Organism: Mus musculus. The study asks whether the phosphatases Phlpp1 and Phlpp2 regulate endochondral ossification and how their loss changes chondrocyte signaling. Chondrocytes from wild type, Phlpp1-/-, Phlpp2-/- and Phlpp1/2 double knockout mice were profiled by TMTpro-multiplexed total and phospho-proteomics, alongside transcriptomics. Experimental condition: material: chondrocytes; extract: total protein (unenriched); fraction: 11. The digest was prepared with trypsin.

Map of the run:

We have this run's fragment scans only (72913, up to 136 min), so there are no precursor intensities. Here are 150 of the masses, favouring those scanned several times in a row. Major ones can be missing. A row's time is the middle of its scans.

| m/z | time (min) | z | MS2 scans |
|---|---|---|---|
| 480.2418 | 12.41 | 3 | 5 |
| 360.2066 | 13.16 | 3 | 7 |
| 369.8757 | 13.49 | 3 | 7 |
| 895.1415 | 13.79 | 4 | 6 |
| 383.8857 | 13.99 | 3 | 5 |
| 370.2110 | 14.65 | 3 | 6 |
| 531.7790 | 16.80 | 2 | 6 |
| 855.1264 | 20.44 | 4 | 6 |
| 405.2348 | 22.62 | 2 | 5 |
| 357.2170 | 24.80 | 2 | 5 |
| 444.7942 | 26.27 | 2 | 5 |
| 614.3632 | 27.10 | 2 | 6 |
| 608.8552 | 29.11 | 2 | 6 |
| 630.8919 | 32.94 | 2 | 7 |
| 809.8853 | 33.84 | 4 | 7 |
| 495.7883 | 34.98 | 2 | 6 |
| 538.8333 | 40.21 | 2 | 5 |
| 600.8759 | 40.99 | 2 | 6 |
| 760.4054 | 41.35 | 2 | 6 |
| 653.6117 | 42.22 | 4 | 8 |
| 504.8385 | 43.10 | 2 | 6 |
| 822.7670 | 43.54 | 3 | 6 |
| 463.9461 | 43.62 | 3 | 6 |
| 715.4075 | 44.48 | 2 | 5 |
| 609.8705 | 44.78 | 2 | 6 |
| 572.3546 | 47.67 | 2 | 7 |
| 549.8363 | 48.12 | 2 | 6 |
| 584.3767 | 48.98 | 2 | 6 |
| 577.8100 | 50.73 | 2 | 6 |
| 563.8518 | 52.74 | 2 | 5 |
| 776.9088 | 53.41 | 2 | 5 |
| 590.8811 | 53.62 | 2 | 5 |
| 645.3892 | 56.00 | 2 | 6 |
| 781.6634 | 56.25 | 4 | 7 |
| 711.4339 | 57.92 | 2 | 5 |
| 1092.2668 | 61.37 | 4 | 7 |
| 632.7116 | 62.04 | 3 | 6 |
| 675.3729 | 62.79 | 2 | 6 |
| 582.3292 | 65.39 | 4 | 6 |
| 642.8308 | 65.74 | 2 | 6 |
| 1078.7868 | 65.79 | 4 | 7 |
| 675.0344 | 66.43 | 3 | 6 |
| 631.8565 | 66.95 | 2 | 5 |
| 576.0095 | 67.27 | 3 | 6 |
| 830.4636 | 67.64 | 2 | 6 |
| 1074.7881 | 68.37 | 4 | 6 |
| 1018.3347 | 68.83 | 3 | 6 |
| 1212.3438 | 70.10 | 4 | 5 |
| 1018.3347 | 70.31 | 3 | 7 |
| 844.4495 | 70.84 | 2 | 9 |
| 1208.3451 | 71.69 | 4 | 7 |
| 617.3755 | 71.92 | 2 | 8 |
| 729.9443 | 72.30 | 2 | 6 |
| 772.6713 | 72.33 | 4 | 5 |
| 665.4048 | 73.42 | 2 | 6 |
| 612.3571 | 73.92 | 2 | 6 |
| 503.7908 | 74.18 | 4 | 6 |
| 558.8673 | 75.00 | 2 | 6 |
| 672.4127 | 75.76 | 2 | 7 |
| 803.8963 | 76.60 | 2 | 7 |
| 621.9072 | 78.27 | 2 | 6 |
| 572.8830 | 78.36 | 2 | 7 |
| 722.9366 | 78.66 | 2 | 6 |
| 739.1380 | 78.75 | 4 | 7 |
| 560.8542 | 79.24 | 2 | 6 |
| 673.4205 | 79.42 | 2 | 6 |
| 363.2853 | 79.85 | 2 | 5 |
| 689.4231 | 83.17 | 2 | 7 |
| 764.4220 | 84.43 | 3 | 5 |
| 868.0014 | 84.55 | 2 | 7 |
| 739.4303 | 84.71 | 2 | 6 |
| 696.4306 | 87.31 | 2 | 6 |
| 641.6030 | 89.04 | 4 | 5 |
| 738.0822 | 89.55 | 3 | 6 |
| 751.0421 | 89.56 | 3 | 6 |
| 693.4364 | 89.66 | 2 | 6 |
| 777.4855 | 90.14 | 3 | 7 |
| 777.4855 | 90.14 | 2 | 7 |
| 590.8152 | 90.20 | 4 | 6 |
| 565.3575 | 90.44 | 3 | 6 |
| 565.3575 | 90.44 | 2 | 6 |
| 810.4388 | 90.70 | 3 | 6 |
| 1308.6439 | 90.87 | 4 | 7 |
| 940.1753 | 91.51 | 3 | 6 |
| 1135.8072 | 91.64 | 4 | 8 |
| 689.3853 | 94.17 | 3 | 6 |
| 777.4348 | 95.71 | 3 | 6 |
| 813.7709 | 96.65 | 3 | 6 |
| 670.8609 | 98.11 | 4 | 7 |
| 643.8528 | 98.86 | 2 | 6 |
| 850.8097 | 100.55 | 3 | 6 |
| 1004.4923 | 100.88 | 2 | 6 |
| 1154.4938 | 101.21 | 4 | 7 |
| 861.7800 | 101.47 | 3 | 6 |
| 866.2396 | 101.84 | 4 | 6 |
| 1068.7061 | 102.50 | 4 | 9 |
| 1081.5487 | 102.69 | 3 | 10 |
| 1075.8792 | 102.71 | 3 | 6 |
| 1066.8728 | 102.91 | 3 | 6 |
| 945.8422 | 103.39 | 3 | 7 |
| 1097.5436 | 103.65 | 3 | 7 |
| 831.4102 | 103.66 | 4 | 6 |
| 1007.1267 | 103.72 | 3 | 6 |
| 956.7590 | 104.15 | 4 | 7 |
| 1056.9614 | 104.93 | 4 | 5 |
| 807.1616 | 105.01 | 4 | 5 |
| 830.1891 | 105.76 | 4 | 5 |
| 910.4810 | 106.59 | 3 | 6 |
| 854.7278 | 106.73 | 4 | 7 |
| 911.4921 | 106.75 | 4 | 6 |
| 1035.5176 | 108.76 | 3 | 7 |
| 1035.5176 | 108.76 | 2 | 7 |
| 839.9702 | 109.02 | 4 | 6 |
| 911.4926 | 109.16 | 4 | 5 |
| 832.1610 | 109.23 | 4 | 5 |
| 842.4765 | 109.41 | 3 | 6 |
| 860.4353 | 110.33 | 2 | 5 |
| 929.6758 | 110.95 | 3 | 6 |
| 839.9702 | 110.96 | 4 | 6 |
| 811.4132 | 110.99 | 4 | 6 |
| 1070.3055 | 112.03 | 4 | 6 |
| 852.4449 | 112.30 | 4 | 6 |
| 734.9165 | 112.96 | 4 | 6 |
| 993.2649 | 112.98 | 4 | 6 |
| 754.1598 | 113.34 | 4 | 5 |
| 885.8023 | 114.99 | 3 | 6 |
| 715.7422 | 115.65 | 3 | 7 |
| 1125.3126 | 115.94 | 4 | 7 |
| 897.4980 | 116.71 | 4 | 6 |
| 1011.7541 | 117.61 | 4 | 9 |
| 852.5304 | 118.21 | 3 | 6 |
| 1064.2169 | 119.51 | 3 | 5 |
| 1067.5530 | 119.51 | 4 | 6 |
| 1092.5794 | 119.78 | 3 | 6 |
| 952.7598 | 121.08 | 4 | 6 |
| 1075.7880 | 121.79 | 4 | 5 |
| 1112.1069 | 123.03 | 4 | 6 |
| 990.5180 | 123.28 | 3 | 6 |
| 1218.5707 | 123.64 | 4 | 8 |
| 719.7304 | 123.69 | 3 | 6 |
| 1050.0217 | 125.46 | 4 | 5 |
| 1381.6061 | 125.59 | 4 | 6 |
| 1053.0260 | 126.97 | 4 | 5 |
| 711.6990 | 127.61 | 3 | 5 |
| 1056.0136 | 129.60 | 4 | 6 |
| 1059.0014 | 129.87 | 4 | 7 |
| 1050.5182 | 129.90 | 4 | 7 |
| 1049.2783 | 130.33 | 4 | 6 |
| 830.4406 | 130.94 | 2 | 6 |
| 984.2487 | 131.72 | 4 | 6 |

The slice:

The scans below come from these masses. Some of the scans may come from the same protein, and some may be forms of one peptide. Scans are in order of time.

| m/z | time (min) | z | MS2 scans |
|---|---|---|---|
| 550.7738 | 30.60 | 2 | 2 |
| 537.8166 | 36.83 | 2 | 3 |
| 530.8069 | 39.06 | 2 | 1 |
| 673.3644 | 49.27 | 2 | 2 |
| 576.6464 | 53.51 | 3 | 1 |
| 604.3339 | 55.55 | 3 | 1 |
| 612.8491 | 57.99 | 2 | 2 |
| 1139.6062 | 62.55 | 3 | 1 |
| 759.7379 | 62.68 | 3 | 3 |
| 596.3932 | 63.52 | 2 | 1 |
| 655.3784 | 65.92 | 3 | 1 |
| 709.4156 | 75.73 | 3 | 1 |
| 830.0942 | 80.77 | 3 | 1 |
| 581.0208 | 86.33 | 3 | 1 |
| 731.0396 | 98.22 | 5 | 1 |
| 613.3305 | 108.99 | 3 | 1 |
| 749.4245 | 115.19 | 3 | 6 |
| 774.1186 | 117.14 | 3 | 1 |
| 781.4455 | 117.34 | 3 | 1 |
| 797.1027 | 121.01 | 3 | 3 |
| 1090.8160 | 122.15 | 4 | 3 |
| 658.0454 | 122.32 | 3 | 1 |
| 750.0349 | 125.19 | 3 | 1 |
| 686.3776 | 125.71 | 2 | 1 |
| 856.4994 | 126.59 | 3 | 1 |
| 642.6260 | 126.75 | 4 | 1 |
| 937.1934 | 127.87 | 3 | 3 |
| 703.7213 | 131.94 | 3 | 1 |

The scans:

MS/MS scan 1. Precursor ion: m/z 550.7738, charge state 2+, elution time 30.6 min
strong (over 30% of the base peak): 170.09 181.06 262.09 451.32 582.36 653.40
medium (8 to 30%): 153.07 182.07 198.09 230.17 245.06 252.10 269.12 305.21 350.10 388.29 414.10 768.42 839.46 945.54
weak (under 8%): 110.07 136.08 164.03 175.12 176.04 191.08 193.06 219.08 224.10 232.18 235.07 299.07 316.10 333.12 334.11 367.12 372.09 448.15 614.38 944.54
Assigned peaks:
191.08,internal-M[Oxidation]A-CO
198.09,b(2)-CH4SO
219.08,internal-M[Oxidation]A
245.06,b(2)-NH3
262.09,b(2)
269.12,b(3)-CH4SO
305.21,tag ion
316.10,b(3)-NH3
333.12,b(3)
334.11,internal-M[Oxidation]AD
448.15,b(4)
451.32,y(1)
582.36,y(2)
653.40,y(3)
768.42,y(4)
839.46,y(5)
Interpretation: NM[Oxidation]ADAMK[TMTpro] - almost certain, 99%
From: ATP-citrate synthase (Acly, Q91V92)

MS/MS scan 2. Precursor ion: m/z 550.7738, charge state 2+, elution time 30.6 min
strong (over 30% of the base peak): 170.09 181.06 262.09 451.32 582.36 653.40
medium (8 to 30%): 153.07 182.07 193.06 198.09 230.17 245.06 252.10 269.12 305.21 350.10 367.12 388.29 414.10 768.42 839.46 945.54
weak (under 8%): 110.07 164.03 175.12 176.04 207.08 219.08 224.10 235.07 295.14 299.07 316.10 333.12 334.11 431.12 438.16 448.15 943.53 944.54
Same precursor as scan 1 and at about the same time. Shared peaks include scan 1's b(2), b(3), b(4), y(1), y(2), y(3), y(4) and y(5).
Assigned peaks:
198.09,b(2)-CH4SO
219.08,internal-M[Oxidation]A
245.06,b(2)-NH3
262.09,b(2)
269.12,b(3)-CH4SO
305.21,tag ion
316.10,b(3)-NH3
333.12,b(3)
334.11,internal-M[Oxidation]AD
431.12,b(4)-NH3
448.15,b(4)
451.32,y(1)
582.36,y(2)
653.40,y(3)
768.42,y(4)
839.46,y(5)
Interpretation: NM[Oxidation]ADAMK[TMTpro] - almost certain, 99%
From: ATP-citrate synthase (Acly, Q91V92)

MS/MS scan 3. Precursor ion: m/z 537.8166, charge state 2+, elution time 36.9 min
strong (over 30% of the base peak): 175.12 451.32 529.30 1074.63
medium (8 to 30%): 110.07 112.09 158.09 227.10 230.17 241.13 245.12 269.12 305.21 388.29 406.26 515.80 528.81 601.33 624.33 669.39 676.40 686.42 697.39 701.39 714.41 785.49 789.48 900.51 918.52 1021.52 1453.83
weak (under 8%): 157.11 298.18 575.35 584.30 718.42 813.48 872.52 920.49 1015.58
Assigned peaks:
112.09,immonium R-NH3
157.11,y(1)-H2O
158.09,y(1)-NH3
175.12,y(1)
245.12,y(2)-NH3
269.12,b(2)-NH3
528.81,precursor-H2O^2
529.30,precursor-NH3^2
575.35,y(5)
584.30,b(5)-NH3
601.33,b(5)
676.40,y(6)
686.42,a(6)
697.39,b(6)-NH3
714.41,b(6)
785.49,a(7)
789.48,y(7)
813.48,b(7)
872.52,a(8)
900.51,b(8)
918.52,y(8)
1074.63,precursor
Interpretation: REITTLVSR - almost certain, 99%
From: GDH/6PGL endoplasmic bifunctional protein (H6pd, Q8CFX1)

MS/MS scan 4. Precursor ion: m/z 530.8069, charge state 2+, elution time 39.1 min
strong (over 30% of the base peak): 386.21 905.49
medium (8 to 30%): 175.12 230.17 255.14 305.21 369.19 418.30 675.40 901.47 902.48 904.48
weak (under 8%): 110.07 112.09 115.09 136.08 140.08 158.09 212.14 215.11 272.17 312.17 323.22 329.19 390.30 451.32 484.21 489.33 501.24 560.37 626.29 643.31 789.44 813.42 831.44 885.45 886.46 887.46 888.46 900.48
Assigned peaks:
112.09,immonium R-NH3
158.09,y(1)-NH3
175.12,y(1)
255.14,y(2)-NH3
272.17,y(2)
305.21,tag ion
312.17,y(3)-NH3
329.19,y(3)
369.19,y(4)-NH3
386.21,y(4)
484.21,y(5)-NH3
501.24,y(5)
560.37,b(3)
675.40,b(4)
789.44,b(6)
Interpretation: [TMTpro]-AALDGGPR - almost certain, 99%
From: AP-5 complex subunit beta-1 (Ap5b1, Q3TAP4)

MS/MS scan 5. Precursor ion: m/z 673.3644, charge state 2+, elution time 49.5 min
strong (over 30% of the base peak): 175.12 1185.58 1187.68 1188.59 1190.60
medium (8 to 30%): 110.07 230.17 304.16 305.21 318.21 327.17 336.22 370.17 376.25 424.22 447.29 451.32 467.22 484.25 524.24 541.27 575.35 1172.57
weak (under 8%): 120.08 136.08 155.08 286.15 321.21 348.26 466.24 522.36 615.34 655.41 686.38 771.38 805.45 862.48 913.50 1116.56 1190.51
Assigned peaks:
175.12,y(1)
305.21,tag ion
348.26,a(1)
370.17,y(3)-NH3
376.25,b(1)
447.29,b(2)
466.24,y(4)-H2O
467.22,y(4)-NH3
484.25,y(4)
524.24,y(5)-NH3
541.27,y(5)
575.35,b(3)
771.38,y(7)
805.45,b(5)
862.48,b(6)
Interpretation: [TMTpro]-AAQVMGPPDR - almost certain, 99%
From: Far upstream element (FUSE) binding protein 3 (Fubp3, Q3TIX6)

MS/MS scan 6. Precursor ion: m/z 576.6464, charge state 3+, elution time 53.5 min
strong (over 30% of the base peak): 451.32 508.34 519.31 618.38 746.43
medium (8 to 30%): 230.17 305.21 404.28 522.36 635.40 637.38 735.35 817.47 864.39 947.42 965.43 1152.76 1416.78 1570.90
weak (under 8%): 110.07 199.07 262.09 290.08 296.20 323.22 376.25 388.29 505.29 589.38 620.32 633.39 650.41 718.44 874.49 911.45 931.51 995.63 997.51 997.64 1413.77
Assigned peaks:
305.21,tag ion
376.25,b(1)
451.32,y(1)
505.29,b(2)
522.36,y(2)
620.32,b(3)
633.39,y(3)-NH3
650.41,y(3)
735.35,b(4)
864.39,b(5)
947.42,b(6)-H2O
965.43,b(6)
Interpretation: [TMTpro]-AEDDETLQAK[TMTpro] - almost certain, 99%
From: Treacle protein (Tcof1, O08784)

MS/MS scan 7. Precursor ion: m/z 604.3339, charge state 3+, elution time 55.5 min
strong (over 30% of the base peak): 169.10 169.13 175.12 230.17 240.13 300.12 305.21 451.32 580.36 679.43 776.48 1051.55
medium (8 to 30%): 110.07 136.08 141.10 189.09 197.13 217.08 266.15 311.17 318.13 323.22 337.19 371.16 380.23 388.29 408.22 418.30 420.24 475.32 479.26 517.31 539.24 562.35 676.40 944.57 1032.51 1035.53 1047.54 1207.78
Assigned peaks:
141.10,internal-AP-CO
169.10,internal-AP
169.13,internal-PV-CO
189.09,a(2)
197.13,internal-PV
217.08,b(2)
240.13,internal-APA
266.15,internal-PAP
300.12,b(3)-H2O
305.21,tag ion
311.17,internal-APAA
318.13,b(3)
337.19,internal-PAAP
371.16,b(4)-H2O
380.23,y(4)-NH3^2
408.22,internal-PAAPA
451.32,y(1)
479.26,internal-PAAPAA
539.24,b(6)-H2O
562.35,y(2)-H2O
580.36,y(2)
679.43,y(3)
776.48,y(4)
944.57,y(6)
Interpretation: SETAPAAPAAPAPVEK[TMTpro] - highly likely, 90%
From: Histone H1.3 (H1-3, P43277)

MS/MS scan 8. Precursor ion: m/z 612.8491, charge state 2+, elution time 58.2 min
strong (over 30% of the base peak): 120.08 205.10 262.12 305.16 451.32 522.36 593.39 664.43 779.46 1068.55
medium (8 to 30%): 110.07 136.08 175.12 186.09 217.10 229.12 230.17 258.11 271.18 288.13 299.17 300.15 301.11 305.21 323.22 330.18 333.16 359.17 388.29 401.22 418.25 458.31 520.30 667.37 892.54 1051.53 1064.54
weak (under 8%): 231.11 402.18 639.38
Assigned peaks:
120.08,immonium F
186.09,internal-GGA
205.10,b(2)
229.12,internal-LD
258.11,internal-DAA
262.12,b(3)
299.17,internal-GGAL
300.15,internal-ALD
305.16,a(4)
305.21,tag ion
333.16,b(4)
451.32,y(1)
522.36,y(2)
593.39,y(3)
664.43,y(4)
779.46,y(5)
892.54,y(6)
Interpretation: FGGALDAAAK[TMTpro] - almost certain, 99%
From: ATP-citrate synthase (Acly, Q91V92)

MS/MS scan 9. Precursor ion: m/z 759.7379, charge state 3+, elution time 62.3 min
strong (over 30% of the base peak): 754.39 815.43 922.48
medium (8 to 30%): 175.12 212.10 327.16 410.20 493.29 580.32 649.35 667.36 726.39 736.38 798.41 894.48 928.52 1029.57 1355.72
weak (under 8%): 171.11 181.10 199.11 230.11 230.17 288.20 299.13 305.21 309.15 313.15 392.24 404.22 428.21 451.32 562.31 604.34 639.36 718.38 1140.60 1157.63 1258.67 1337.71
Assigned peaks:
171.11,internal-PT-CO
175.12,y(1)
181.10,internal-PT-H2O
199.11,internal-PT
212.10,internal-PN
230.11,internal-TQ
299.13,internal-PNS
305.21,tag ion
309.15,internal-PTQ-H2O
327.16,internal-PTQ
392.24,b(1)
404.22,y(3)
428.21,internal-PTQT
493.29,b(2)
562.31,b(3)-H2O
580.32,b(3)
604.34,y(5)
639.36,a(4)
649.35,b(4)-H2O
667.36,b(4)
718.38,y(6)
726.39,a(5)
736.38,b(5)-H2O
754.39,b(5)
798.41,y(7)-NH3
815.43,y(7)
894.48,a(7)
922.48,b(7)
928.52,y(8)
1029.57,y(9)
1140.60,y(10)-NH3
1157.63,y(10)
1258.67,y(11)
1337.71,y(12)-H2O
1355.72,y(12)
Interpretation: [TMTpro]-STSSSPAPTQTLPNSITQR - almost certain, 99%
From: Treacle protein (Tcof1, O08784)

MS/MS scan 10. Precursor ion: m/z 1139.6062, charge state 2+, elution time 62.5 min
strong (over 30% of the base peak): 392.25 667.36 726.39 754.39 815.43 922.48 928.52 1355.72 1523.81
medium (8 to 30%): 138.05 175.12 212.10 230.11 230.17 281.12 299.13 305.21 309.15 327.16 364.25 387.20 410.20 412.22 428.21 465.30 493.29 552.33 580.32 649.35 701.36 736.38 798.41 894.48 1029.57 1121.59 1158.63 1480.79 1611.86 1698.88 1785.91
Assigned peaks:
175.12,y(1)
212.10,internal-PN
230.11,internal-TQ
281.12,internal-PNS-H2O
299.13,internal-PNS
305.21,tag ion
309.15,internal-PTQ-H2O
327.16,internal-PTQ
364.25,a(1)
387.20,y(3)-NH3
392.25,b(1)
412.22,internal-LPNS
428.21,internal-PTQT
465.30,a(2)
493.29,b(2)
552.33,a(3)
580.32,b(3)
649.35,b(4)-H2O
667.36,b(4)
701.36,y(6)-NH3
726.39,a(5)
736.38,b(5)-H2O
754.39,b(5)
798.41,y(7)-NH3
815.43,y(7)
894.48,a(7)
922.48,b(7)
928.52,y(8)
1029.57,y(9)
1355.72,y(12)
1523.81,y(14)
Interpretation: [TMTpro]-STSSSPAPTQTLPNSITQR isolated at M+1 - almost certain, 99%
From: Treacle protein (Tcof1, O08784)

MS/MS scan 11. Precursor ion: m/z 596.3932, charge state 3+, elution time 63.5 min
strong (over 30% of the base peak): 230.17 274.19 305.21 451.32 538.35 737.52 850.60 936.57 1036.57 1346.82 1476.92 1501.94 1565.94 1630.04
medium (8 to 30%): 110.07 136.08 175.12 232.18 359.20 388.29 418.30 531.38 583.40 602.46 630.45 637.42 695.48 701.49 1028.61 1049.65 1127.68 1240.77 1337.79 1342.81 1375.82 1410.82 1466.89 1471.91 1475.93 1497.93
Assigned peaks:
305.21,tag ion
451.32,y(1)
538.35,y(2)
637.42,y(3)
737.52,b(1)
850.60,b(2)
936.57,y(6)
1049.65,y(7)
Interpretation: [TMTpro]-K[TMTpro]LPTTVSK[TMTpro] isolated at M+1 - almost certain, 99%
From: Cytoskeleton-associated protein 2 (Ckap2, Q3V1H1)

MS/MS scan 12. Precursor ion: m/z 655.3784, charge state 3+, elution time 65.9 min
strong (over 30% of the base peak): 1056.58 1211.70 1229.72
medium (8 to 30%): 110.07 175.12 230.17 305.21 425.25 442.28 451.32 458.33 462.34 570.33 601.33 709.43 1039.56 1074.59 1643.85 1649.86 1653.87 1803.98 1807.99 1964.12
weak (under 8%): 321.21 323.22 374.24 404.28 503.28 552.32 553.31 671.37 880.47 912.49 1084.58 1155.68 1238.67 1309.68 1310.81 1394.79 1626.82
Assigned peaks:
175.12,y(1)
305.21,tag ion
425.25,y(4)-NH3
442.28,y(4)
553.31,y(5)-NH3
570.33,y(5)
912.49,y(8)
1394.79,b(6)
1964.12,precursor
Interpretation: [TMTpro]-WK[TMTpro]EVQDQPGLR - highly likely, 90%
From: GDH/6PGL endoplasmic bifunctional protein (H6pd, Q8CFX1)

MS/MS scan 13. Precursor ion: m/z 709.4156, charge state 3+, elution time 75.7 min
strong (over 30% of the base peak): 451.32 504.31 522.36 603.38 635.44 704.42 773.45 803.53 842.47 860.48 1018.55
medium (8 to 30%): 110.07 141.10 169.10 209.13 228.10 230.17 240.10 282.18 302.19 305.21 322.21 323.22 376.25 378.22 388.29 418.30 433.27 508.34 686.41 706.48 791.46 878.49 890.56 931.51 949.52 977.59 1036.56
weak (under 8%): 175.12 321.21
Assigned peaks:
141.10,internal-PA-CO
169.10,internal-PA
282.18,internal-PAL
305.21,tag ion
376.25,b(1)
433.27,b(2)
451.32,y(1)
504.31,b(3)
522.36,y(2)
603.38,b(4)
635.44,y(3)
686.41,b(5)-H2O
704.42,b(5)
706.48,y(4)
773.45,b(6)-H2O
791.46,b(6)
803.53,y(5)
860.48,b(7)-H2O
878.49,b(7)
890.56,y(6)
931.51,b(8)-H2O
949.52,b(8)
977.59,y(7)
1018.55,b(9)-H2O
1036.56,b(9)
Interpretation: [TMTpro]-AGAVTSSASLSSPALAK[TMTpro] - almost certain, 99%
From: Treacle protein (Tcof1, O08784)

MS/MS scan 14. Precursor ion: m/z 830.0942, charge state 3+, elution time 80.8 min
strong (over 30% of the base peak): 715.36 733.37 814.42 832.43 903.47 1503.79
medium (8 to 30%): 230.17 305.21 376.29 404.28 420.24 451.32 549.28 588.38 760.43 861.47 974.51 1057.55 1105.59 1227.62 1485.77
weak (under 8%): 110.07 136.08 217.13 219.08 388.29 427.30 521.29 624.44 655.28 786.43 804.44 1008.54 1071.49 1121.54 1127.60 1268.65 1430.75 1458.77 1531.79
Assigned peaks:
110.07,immonium H
136.08,immonium Y
219.08,internal-AM[Oxidation]
305.21,tag ion
420.24,b(1)
451.32,y(1)
521.29,a(2)
549.28,b(2)
588.38,y(2)
655.28,internal-PFTGDH
715.36,b(4)-H2O
733.37,b(4)
760.43,y(4)
804.44,a(5)
814.42,b(5)-H2O
832.43,b(5)
861.47,y(5)
903.47,b(6)
974.51,b(7)
1008.54,y(6)
1057.55,b(8)-CH4SO
1105.59,y(7)
1121.54,b(8)
1268.65,y(8)
Interpretation: [TMTpro]-DEPSVAAM[Oxidation]VYPFTGDHK[TMTpro] - almost certain, 99%
From: ATP-citrate synthase (Acly, Q91V92)

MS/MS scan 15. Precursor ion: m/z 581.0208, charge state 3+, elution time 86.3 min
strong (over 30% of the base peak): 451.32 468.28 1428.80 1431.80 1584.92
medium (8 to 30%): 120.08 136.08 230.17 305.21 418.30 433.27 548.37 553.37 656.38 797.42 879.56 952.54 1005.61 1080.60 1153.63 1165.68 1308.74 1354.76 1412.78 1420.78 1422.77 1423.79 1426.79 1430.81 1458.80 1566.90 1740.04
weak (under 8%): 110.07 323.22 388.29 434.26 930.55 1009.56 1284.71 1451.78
Assigned peaks:
305.21,tag ion
433.27,b(1)
451.32,y(1)
548.37,y(2)
952.54,b(6)
1080.60,b(7)
Interpretation: [TMTpro]-QVLLGDQIPK[TMTpro] plus a sodium ion in place of a proton (+21.982 Da), site not determined - about even, 40%
From: Proteasome subunit beta type-6 (Psmb6, Q60692), if the peptide is right

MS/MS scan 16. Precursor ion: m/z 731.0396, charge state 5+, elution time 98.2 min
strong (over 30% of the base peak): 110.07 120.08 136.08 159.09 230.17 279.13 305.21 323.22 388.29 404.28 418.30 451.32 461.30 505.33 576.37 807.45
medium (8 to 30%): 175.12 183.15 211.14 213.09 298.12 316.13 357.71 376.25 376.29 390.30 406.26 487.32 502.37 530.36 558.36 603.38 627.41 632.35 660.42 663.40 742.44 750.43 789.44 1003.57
Assigned peaks:
136.08,immonium Y
279.13,y(2)
305.21,tag ion
376.29,a(1)
404.28,b(1)
487.32,b(2)-H2O
505.33,b(2)
558.36,b(3)-H2O
576.37,b(3)
627.41,internal-PK[TMTpro]P
663.40,b(4)
742.44,internal-K[TMTpro]PPD
750.43,b(5)
789.44,b(6)-H2O
807.45,b(6)
1003.57,b(8)-H2O
Interpretation: [TMTpro]-VTASSGITIPK[TMTpro]PPK[TMTpro]PPDK[TMTpro]PLMPY - highly likely, 90%
From: SWI/SNF-related matrix-associated actin-dependent regulator of chromatin subfamily E member 1 (Smarce1, O54941)

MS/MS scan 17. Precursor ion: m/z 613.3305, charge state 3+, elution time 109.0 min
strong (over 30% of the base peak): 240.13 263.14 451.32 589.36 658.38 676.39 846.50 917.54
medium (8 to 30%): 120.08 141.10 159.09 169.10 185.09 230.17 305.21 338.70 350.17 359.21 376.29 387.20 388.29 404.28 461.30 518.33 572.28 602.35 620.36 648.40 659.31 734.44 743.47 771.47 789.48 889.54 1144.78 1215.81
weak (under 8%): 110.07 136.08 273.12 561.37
Assigned peaks:
120.08,immonium F
141.10,internal-AP-CO
169.10,internal-AP
185.09,internal-SP
240.13,internal-APA
263.14,y(2)
273.12,internal-GQS
305.21,tag ion
350.17,y(3)
376.29,a(1)
387.20,internal-PAAF
404.28,b(1)
461.30,b(2)
518.33,b(3)
561.37,a(4)
572.28,internal-PAAFGQ
589.36,b(4)
648.40,a(5)
658.38,b(5)-H2O
676.39,b(5)
771.47,b(6)-H2O
789.48,b(6)
846.50,b(7)
889.54,a(8)
917.54,b(8)
Interpretation: [TMTpro]-VGGASLGAPAAFGQSPF - almost certain, 99%
From: Far upstream element (FUSE) binding protein 3 (Fubp3, Q3TIX6)

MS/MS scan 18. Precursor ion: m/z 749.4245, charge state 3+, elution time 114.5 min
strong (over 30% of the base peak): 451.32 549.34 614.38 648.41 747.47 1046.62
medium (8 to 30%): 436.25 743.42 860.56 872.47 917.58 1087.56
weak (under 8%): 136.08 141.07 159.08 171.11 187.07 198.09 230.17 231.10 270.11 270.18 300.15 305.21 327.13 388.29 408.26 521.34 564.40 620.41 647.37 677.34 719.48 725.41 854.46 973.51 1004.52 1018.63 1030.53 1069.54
Assigned peaks:
136.08,immonium Y
141.07,internal-GT-H2O
159.08,internal-GT
171.11,internal-LG
187.07,internal-GE
231.10,internal-TE
270.18,internal-VLG
300.15,internal-LGE
305.21,tag ion
408.26,a(1)
436.25,b(1)
451.32,y(1)
521.34,a(2)
549.34,b(2)
614.38,y(2)
620.41,a(3)
648.41,b(3)
719.48,a(4)
725.41,y(3)-H2O
743.42,y(3)
747.47,b(4)
854.46,y(4)-H2O
860.56,b(5)
872.47,y(4)
917.58,b(6)
973.51,y(5)
1018.63,a(7)
1030.53,y(6)
1046.62,b(7)
1069.54,y(7)-H2O
1087.56,y(7)
Interpretation: [TMTpro]-MIVVLGEIGGTEEYK[TMTpro] - almost certain, 99%
From: ATP-citrate synthase (Acly, Q91V92)

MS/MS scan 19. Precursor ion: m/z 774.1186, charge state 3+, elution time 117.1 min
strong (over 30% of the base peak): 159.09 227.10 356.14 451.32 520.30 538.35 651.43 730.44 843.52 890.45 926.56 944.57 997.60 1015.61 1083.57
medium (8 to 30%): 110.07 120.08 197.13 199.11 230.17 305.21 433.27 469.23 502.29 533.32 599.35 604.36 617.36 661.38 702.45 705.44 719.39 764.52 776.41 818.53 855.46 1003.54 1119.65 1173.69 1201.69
Assigned peaks:
159.09,immonium W
199.11,internal-PE-CO
227.10,internal-PE
305.21,tag ion
356.14,internal-PEE
433.27,b(1)
451.32,y(1)
469.23,internal-PEEL
502.29,b(2)-H2O
520.30,b(2)
538.35,y(2)
599.35,b(3)-H2O
617.36,b(3)
651.43,y(3)
702.45,a(4)
730.44,b(4)
764.52,y(4)
843.52,b(5)
926.56,b(6)-H2O
944.57,b(6)
997.60,b(7)-H2O
1015.61,b(7)
1119.65,y(7)
1173.69,a(8)
1201.69,b(8)
Interpretation: [TMTpro]-QSPLITAWPEELISK[TMTpro] - almost certain, 99%
From: GDH/6PGL endoplasmic bifunctional protein (H6pd, Q8CFX1)

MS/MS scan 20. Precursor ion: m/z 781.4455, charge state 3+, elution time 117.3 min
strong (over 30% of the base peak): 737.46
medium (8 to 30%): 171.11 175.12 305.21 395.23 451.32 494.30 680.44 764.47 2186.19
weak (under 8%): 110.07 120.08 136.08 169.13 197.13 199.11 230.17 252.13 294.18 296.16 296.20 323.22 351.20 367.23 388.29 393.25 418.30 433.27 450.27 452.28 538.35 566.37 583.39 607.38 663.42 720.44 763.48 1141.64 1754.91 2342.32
Assigned peaks:
305.21,tag ion
433.27,b(1)
451.32,y(1)
538.35,y(2)
1141.64,y(7)
2342.32,precursor
Interpretation: [TMTpro]-QSPLITAWPEELISK[TMTpro] with a sodium ion in place of a proton (+21.982 Da); the site is not settled - about even, 40%
From: GDH/6PGL endoplasmic bifunctional protein (H6pd, Q8CFX1), if the peptide is right

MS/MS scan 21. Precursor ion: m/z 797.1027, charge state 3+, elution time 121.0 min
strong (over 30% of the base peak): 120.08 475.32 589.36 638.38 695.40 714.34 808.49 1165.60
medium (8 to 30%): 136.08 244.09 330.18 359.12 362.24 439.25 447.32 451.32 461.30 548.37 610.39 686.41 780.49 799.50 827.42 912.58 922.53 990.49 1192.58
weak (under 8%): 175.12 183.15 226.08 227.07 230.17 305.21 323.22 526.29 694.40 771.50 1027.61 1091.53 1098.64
Assigned peaks:
136.08,immonium Y
175.12,y(1)
305.21,tag ion
362.24,b(1)
439.25,internal-PLLD
461.30,b(2)
589.36,b(3)
686.41,b(4)
714.34,y(6)
771.50,a(5)
799.50,b(5)
827.42,y(7)
912.58,b(6)
990.49,y(8)
1027.61,b(7)
1091.53,y(9)
1098.64,b(8)
1192.58,y(10)
Interpretation: [TMTpro]-GVQPLLDAVTTYLPSPEER - almost certain, 99%
From: Ribosome-releasing factor 2, mitochondrial (Gfm2, Q8R2Q4)

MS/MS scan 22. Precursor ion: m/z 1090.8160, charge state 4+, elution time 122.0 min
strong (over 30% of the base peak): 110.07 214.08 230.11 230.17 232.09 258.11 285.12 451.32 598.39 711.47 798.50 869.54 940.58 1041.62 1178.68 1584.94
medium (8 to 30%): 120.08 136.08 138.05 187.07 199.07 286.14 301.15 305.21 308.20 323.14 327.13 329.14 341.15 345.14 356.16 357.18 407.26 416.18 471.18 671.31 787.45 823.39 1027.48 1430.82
Assigned peaks:
110.07,immonium H
120.08,immonium F
136.08,immonium Y
187.07,internal-AD
214.08,b(3)-H2O
230.11,internal-TQ
232.09,b(3)
258.11,internal-AAD
285.12,b(4)-H2O
301.15,internal-TQA
305.21,tag ion
308.20,internal-PPL
327.13,internal-DTQ-H2O
341.15,internal-NEP
345.14,internal-DTQ
356.16,b(5)-H2O
357.18,internal-ELN
407.26,internal-PPLV
416.18,internal-ADTQ
451.32,y(1)
471.18,b(6)-H2O
598.39,y(2)
711.47,y(3)
798.50,y(4)
869.54,y(5)
940.58,y(6)
1041.62,y(7)
1178.68,y(8)
1584.94,y(12)
Interpretation: SGSAADTQAVADAVTYQLGFHSIELNEPPLVHTAASLFK[TMTpro] - highly likely, 90%
From: Proteasome subunit beta type-6 (Psmb6, Q60692)

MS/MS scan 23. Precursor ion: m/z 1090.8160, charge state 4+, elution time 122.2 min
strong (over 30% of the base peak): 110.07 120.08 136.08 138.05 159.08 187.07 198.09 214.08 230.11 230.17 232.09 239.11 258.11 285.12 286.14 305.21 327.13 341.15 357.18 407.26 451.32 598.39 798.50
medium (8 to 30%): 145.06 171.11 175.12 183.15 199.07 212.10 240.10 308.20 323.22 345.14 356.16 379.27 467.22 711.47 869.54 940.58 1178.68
The same precursor as scan 22 and at about the same time. Shared peaks include that scan's b(3), y(1), y(2), y(3), y(4), y(5), y(6) and y(8).
Assigned peaks:
110.07,immonium H
120.08,immonium F
136.08,immonium Y
145.06,b(2)
159.08,internal-SA
171.11,internal-AV
187.07,internal-AD
212.10,internal-TQ-H2O
214.08,b(3)-H2O
230.11,internal-TQ
232.09,b(3)
239.11,internal-HT
258.11,internal-AAD
285.12,b(4)-H2O
286.14,internal-VAD
305.21,tag ion
308.20,internal-PPL
327.13,internal-DTQ-H2O
341.15,internal-NEP
345.14,internal-DTQ
356.16,b(5)-H2O
357.18,internal-ELN
407.26,internal-PPLV
451.32,y(1)
467.22,internal-HSIE
598.39,y(2)
711.47,y(3)
798.50,y(4)
869.54,y(5)
940.58,y(6)
1178.68,y(8)
Interpretation: SGSAADTQAVADAVTYQLGFHSIELNEPPLVHTAASLFK[TMTpro] - about even, 60%
From: Proteasome subunit beta type-6 (Psmb6, Q60692), if the peptide is right

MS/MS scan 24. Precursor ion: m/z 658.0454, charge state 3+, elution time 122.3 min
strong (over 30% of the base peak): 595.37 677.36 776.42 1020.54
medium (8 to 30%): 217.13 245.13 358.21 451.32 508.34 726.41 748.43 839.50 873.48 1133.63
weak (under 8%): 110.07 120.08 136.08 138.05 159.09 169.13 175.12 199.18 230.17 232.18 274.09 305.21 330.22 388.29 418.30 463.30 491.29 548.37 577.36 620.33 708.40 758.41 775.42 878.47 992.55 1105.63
Assigned peaks:
120.08,immonium F
159.09,immonium W
217.13,internal-PF-CO
245.13,internal-PF
305.21,tag ion
358.21,internal-PFI
451.32,y(1)
463.30,a(1)
491.29,b(1)
508.34,y(2)
577.36,y(3)-H2O
595.37,y(3)
620.33,b(2)
677.36,b(3)
708.40,y(4)-H2O
726.41,y(4)
748.43,a(4)
758.41,b(4)-H2O
776.42,b(4)
839.50,y(5)
873.48,b(5)
992.55,a(6)
1020.54,b(6)
1105.63,a(7)
1133.63,b(7)
Interpretation: [TMTpro]-WEGVPFILMSGK[TMTpro] - almost certain, 99%
From: GDH/6PGL endoplasmic bifunctional protein (H6pd, Q8CFX1)

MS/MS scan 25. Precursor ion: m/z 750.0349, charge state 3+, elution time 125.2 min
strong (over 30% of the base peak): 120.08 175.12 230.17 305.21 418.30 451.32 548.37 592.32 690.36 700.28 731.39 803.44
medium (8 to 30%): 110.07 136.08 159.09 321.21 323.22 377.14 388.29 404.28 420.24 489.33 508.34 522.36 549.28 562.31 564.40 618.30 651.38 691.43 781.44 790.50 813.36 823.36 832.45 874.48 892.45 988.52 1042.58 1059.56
Assigned peaks:
120.08,immonium F
175.12,y(1)
305.21,tag ion
420.24,b(1)
549.28,b(2)
690.36,y(6)
700.28,b(3)
803.44,y(7)
813.36,b(4)
874.48,y(8)
988.52,y(9)
1059.56,y(10)
Interpretation: [TMTpro]-DEC[Trioxidation]LQFTANALALAMER - highly likely, 90%
From: Proteasome subunit beta type-6 (Psmb6, Q60692)

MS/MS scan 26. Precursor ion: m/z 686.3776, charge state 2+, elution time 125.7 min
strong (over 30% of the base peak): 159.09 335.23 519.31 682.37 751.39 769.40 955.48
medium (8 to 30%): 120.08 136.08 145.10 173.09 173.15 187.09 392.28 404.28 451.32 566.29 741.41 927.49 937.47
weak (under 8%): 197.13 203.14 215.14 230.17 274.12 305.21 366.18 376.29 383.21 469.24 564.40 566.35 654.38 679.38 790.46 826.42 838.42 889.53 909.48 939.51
Assigned peaks:
136.08,immonium Y
145.10,internal-TA-CO
159.09,immonium W
173.09,internal-TA
197.13,internal-LT-H2O
203.14,y(2)
215.14,internal-LT
274.12,internal-SW
305.21,tag ion
376.29,a(1)
404.28,b(1)
519.31,b(2)
654.38,a(3)
682.37,b(3)
741.41,a(4)
751.39,b(4)-H2O
769.40,b(4)
927.49,a(5)
937.47,b(5)-H2O
955.48,b(5)
Interpretation: [TMTpro]-VDYSWLTAL - almost certain, 99%
From: WD repeat-containing protein 75 (Wdr75, Q3U821)

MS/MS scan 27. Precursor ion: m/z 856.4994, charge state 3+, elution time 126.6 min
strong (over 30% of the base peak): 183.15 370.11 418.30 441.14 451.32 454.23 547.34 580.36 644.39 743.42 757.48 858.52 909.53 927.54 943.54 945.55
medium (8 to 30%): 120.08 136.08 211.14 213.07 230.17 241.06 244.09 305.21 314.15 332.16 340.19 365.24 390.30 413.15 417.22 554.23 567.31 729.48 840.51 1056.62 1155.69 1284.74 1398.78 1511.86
Assigned peaks:
136.08,immonium Y
183.15,internal-PI-CO
211.14,internal-PI
244.09,internal-EN
305.21,tag ion
340.19,internal-EPI
390.30,a(1)
418.30,b(1)
451.32,y(1)
454.23,internal-PIEN
547.34,b(2)
567.31,internal-PIENI
580.36,y(2)
644.39,b(3)
729.48,a(4)
743.42,y(3)
757.48,b(4)
840.51,b(5)-H2O
858.52,b(5)
927.54,b(6)-H2O
943.54,y(5)
945.55,b(6)
1056.62,y(6)
1155.69,b(8)
1284.74,b(9)
1398.78,b(10)
1511.86,b(11)
Interpretation: [TMTpro]-IEPITSPIENIISIYEK[TMTpro] - almost certain, 99%
From: Cytoskeleton-associated protein 2 (Ckap2, Q3V1H1)

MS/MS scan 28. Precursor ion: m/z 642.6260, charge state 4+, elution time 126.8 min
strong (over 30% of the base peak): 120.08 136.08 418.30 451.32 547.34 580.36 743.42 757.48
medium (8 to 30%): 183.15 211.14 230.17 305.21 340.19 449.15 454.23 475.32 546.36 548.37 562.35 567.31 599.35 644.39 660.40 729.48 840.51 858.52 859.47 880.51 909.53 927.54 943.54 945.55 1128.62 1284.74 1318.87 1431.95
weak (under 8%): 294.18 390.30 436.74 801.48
The same neutral mass as scan 27, in a different charge state and at about the same time. Recurring here: that scan's b(4), b(5), b(6), b(9), y(1), y(2), y(3) and y(5).
Assigned peaks:
136.08,immonium Y
183.15,internal-PI-CO
211.14,internal-PI
305.21,tag ion
340.19,internal-EPI
390.30,a(1)
418.30,b(1)
451.32,y(1)
454.23,internal-PIEN
547.34,b(2)
562.35,y(2)-H2O
567.31,internal-PIENI
580.36,y(2)
644.39,b(3)
729.48,a(4)
743.42,y(3)
757.48,b(4)
840.51,b(5)-H2O
858.52,b(5)
927.54,b(6)-H2O
943.54,y(5)
945.55,b(6)
1284.74,b(9)
Interpretation: [TMTpro]-IEPITSPIENIISIYEK[TMTpro] - almost certain, 99%
From: Cytoskeleton-associated protein 2 (Ckap2, Q3V1H1)

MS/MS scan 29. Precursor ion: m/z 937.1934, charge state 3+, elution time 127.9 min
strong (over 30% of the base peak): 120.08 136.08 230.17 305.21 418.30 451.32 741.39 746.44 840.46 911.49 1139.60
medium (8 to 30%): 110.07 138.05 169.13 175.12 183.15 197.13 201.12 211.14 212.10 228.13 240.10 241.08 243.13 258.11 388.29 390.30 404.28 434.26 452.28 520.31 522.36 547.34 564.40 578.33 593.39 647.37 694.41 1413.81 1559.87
Assigned peaks: none made
Interpretation: unassigned

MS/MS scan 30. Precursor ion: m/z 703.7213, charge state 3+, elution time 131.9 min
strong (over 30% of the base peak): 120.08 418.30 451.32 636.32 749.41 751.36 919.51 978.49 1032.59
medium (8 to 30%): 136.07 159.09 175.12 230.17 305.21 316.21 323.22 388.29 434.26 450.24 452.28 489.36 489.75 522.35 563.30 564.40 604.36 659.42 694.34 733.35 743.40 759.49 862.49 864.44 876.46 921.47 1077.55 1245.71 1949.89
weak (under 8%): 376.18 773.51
Assigned peaks:
120.08,immonium F
159.09,immonium W
175.12,y(1)
305.21,tag ion
434.26,b(1)
450.24,y(3)
563.30,b(2)
636.32,y(4)
694.34,b(3)
733.35,b(4)-H2O
749.41,y(5)
751.36,b(4)
862.49,y(6)
864.44,b(5)
919.51,y(7)
921.47,b(6)
978.49,b(7)
1032.59,y(8)
1077.55,b(8)
1245.71,y(11)
Interpretation: [TMTpro]-EEMGIGGVLGLLWFQR - almost certain, 99%
From: ATP-citrate synthase (Acly, Q91V92)

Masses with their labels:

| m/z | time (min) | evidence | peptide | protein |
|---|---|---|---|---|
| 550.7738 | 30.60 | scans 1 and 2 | NM[Oxidation]ADAMK[TMTpro] | Acly |
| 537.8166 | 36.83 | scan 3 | REITTLVSR | H6pd |
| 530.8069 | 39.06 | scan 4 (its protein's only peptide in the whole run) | [TMTpro]-AALDGGPR | Ap5b1 (rests on one peptide) |
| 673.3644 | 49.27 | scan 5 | [TMTpro]-AAQVMGPPDR | Fubp3 |
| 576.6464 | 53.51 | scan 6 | [TMTpro]-AEDDETLQAK[TMTpro] | Tcof1 |
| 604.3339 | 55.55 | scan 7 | SETAPAAPAAPAPVEK[TMTpro] | H1-3 |
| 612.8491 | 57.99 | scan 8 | FGGALDAAAK[TMTpro] | Acly |
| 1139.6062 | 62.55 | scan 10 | [TMTpro]-STSSSPAPTQTLPNSITQR isolated at M+1 | Tcof1 |
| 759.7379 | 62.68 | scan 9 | [TMTpro]-STSSSPAPTQTLPNSITQR | Tcof1 |
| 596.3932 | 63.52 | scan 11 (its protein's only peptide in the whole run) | [TMTpro]-K[TMTpro]LPTTVSK[TMTpro] isolated at M+1 | Ckap2 (rests on one peptide) |
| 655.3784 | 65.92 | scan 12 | [TMTpro]-WK[TMTpro]EVQDQPGLR | H6pd |
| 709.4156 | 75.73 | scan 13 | [TMTpro]-AGAVTSSASLSSPALAK[TMTpro] | Tcof1 |
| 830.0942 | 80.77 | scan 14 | [TMTpro]-DEPSVAAM[Oxidation]VYPFTGDHK[TMTpro] | Acly |
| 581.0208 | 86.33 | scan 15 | [TMTpro]-QVLLGDQIPK[TMTpro], carrying a sodium ion in place of a proton (+21.982 Da) at an undetermined site (only a guess) | Psmb6, if the peptide is right |
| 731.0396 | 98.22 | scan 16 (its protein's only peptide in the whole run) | [TMTpro]-VTASSGITIPK[TMTpro]PPK[TMTpro]PPDK[TMTpro]PLMPY | Smarce1 (rests on one peptide) |
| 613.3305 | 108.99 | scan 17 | [TMTpro]-VGGASLGAPAAFGQSPF | Fubp3 |
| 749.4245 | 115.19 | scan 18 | [TMTpro]-MIVVLGEIGGTEEYK[TMTpro] | Acly |
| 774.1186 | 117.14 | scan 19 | [TMTpro]-QSPLITAWPEELISK[TMTpro] | H6pd |
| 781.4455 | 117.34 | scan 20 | [TMTpro]-QSPLITAWPEELISK[TMTpro] and a sodium ion in place of a proton (+21.982 Da), position not fixed by the fragments (only a guess) | H6pd, if the peptide is right |
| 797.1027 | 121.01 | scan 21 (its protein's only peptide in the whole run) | [TMTpro]-GVQPLLDAVTTYLPSPEER | Gfm2 (rests on one peptide) |
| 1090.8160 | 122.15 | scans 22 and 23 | SGSAADTQAVADAVTYQLGFHSIELNEPPLVHTAASLFK[TMTpro] | Psmb6 |
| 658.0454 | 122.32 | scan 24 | [TMTpro]-WEGVPFILMSGK[TMTpro] | H6pd |
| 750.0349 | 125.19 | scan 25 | [TMTpro]-DEC[Trioxidation]LQFTANALALAMER | Psmb6 |
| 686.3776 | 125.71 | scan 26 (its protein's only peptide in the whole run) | [TMTpro]-VDYSWLTAL | Wdr75 (rests on one peptide) |
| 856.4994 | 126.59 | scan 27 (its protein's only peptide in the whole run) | [TMTpro]-IEPITSPIENIISIYEK[TMTpro] | Ckap2 (rests on one peptide) |
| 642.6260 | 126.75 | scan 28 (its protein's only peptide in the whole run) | [TMTpro]-IEPITSPIENIISIYEK[TMTpro] | Ckap2 (rests on one peptide) |
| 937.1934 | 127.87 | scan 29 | unlabelled | - |
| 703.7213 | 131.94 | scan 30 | [TMTpro]-EEMGIGGVLGLLWFQR | Acly |

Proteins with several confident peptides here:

- Scans 1, 2, 8, 14, 18 and 30: 5 peptides of ATP-citrate synthase (Acly, Q91V92). These scans cover residues 512-528, 545-551, 702-716, 855-870 and 925-934 of its 1091 residues.
- Scans 3, 12, 19 and 24: 4 peptides of GDH/6PGL endoplasmic bifunctional protein (H6pd, Q8CFX1). These scans cover residues 346-357, 425-435, 550-564 and 750-758 of its 789 residues. Scan 20 may belong here too.
- Scans 5 and 17: 2 peptides of Far upstream element (FUSE) binding protein 3 (Fubp3, Q3TIX6). These scans cover residues 300-309 and 425-441 of its 575 residues.
- Scans 6, 9, 10 and 13: 3 peptides of Treacle protein (Tcof1, O08784). These scans cover residues 65-74, 582-598 and 1124-1142 of its 1320 residues.
- Scans 11, 27 and 28: 2 peptides of Cytoskeleton-associated protein 2 (Ckap2, Q3V1H1). These scans cover residues 203-210 and 459-475 of its 664 residues.
- Scans 22 and 25: 2 peptides of Proteasome subunit beta type-6 (Psmb6, Q60692). These scans cover residues 79-117 and 183-199 of its 238 residues. Scans 15 and 23 may belong here too.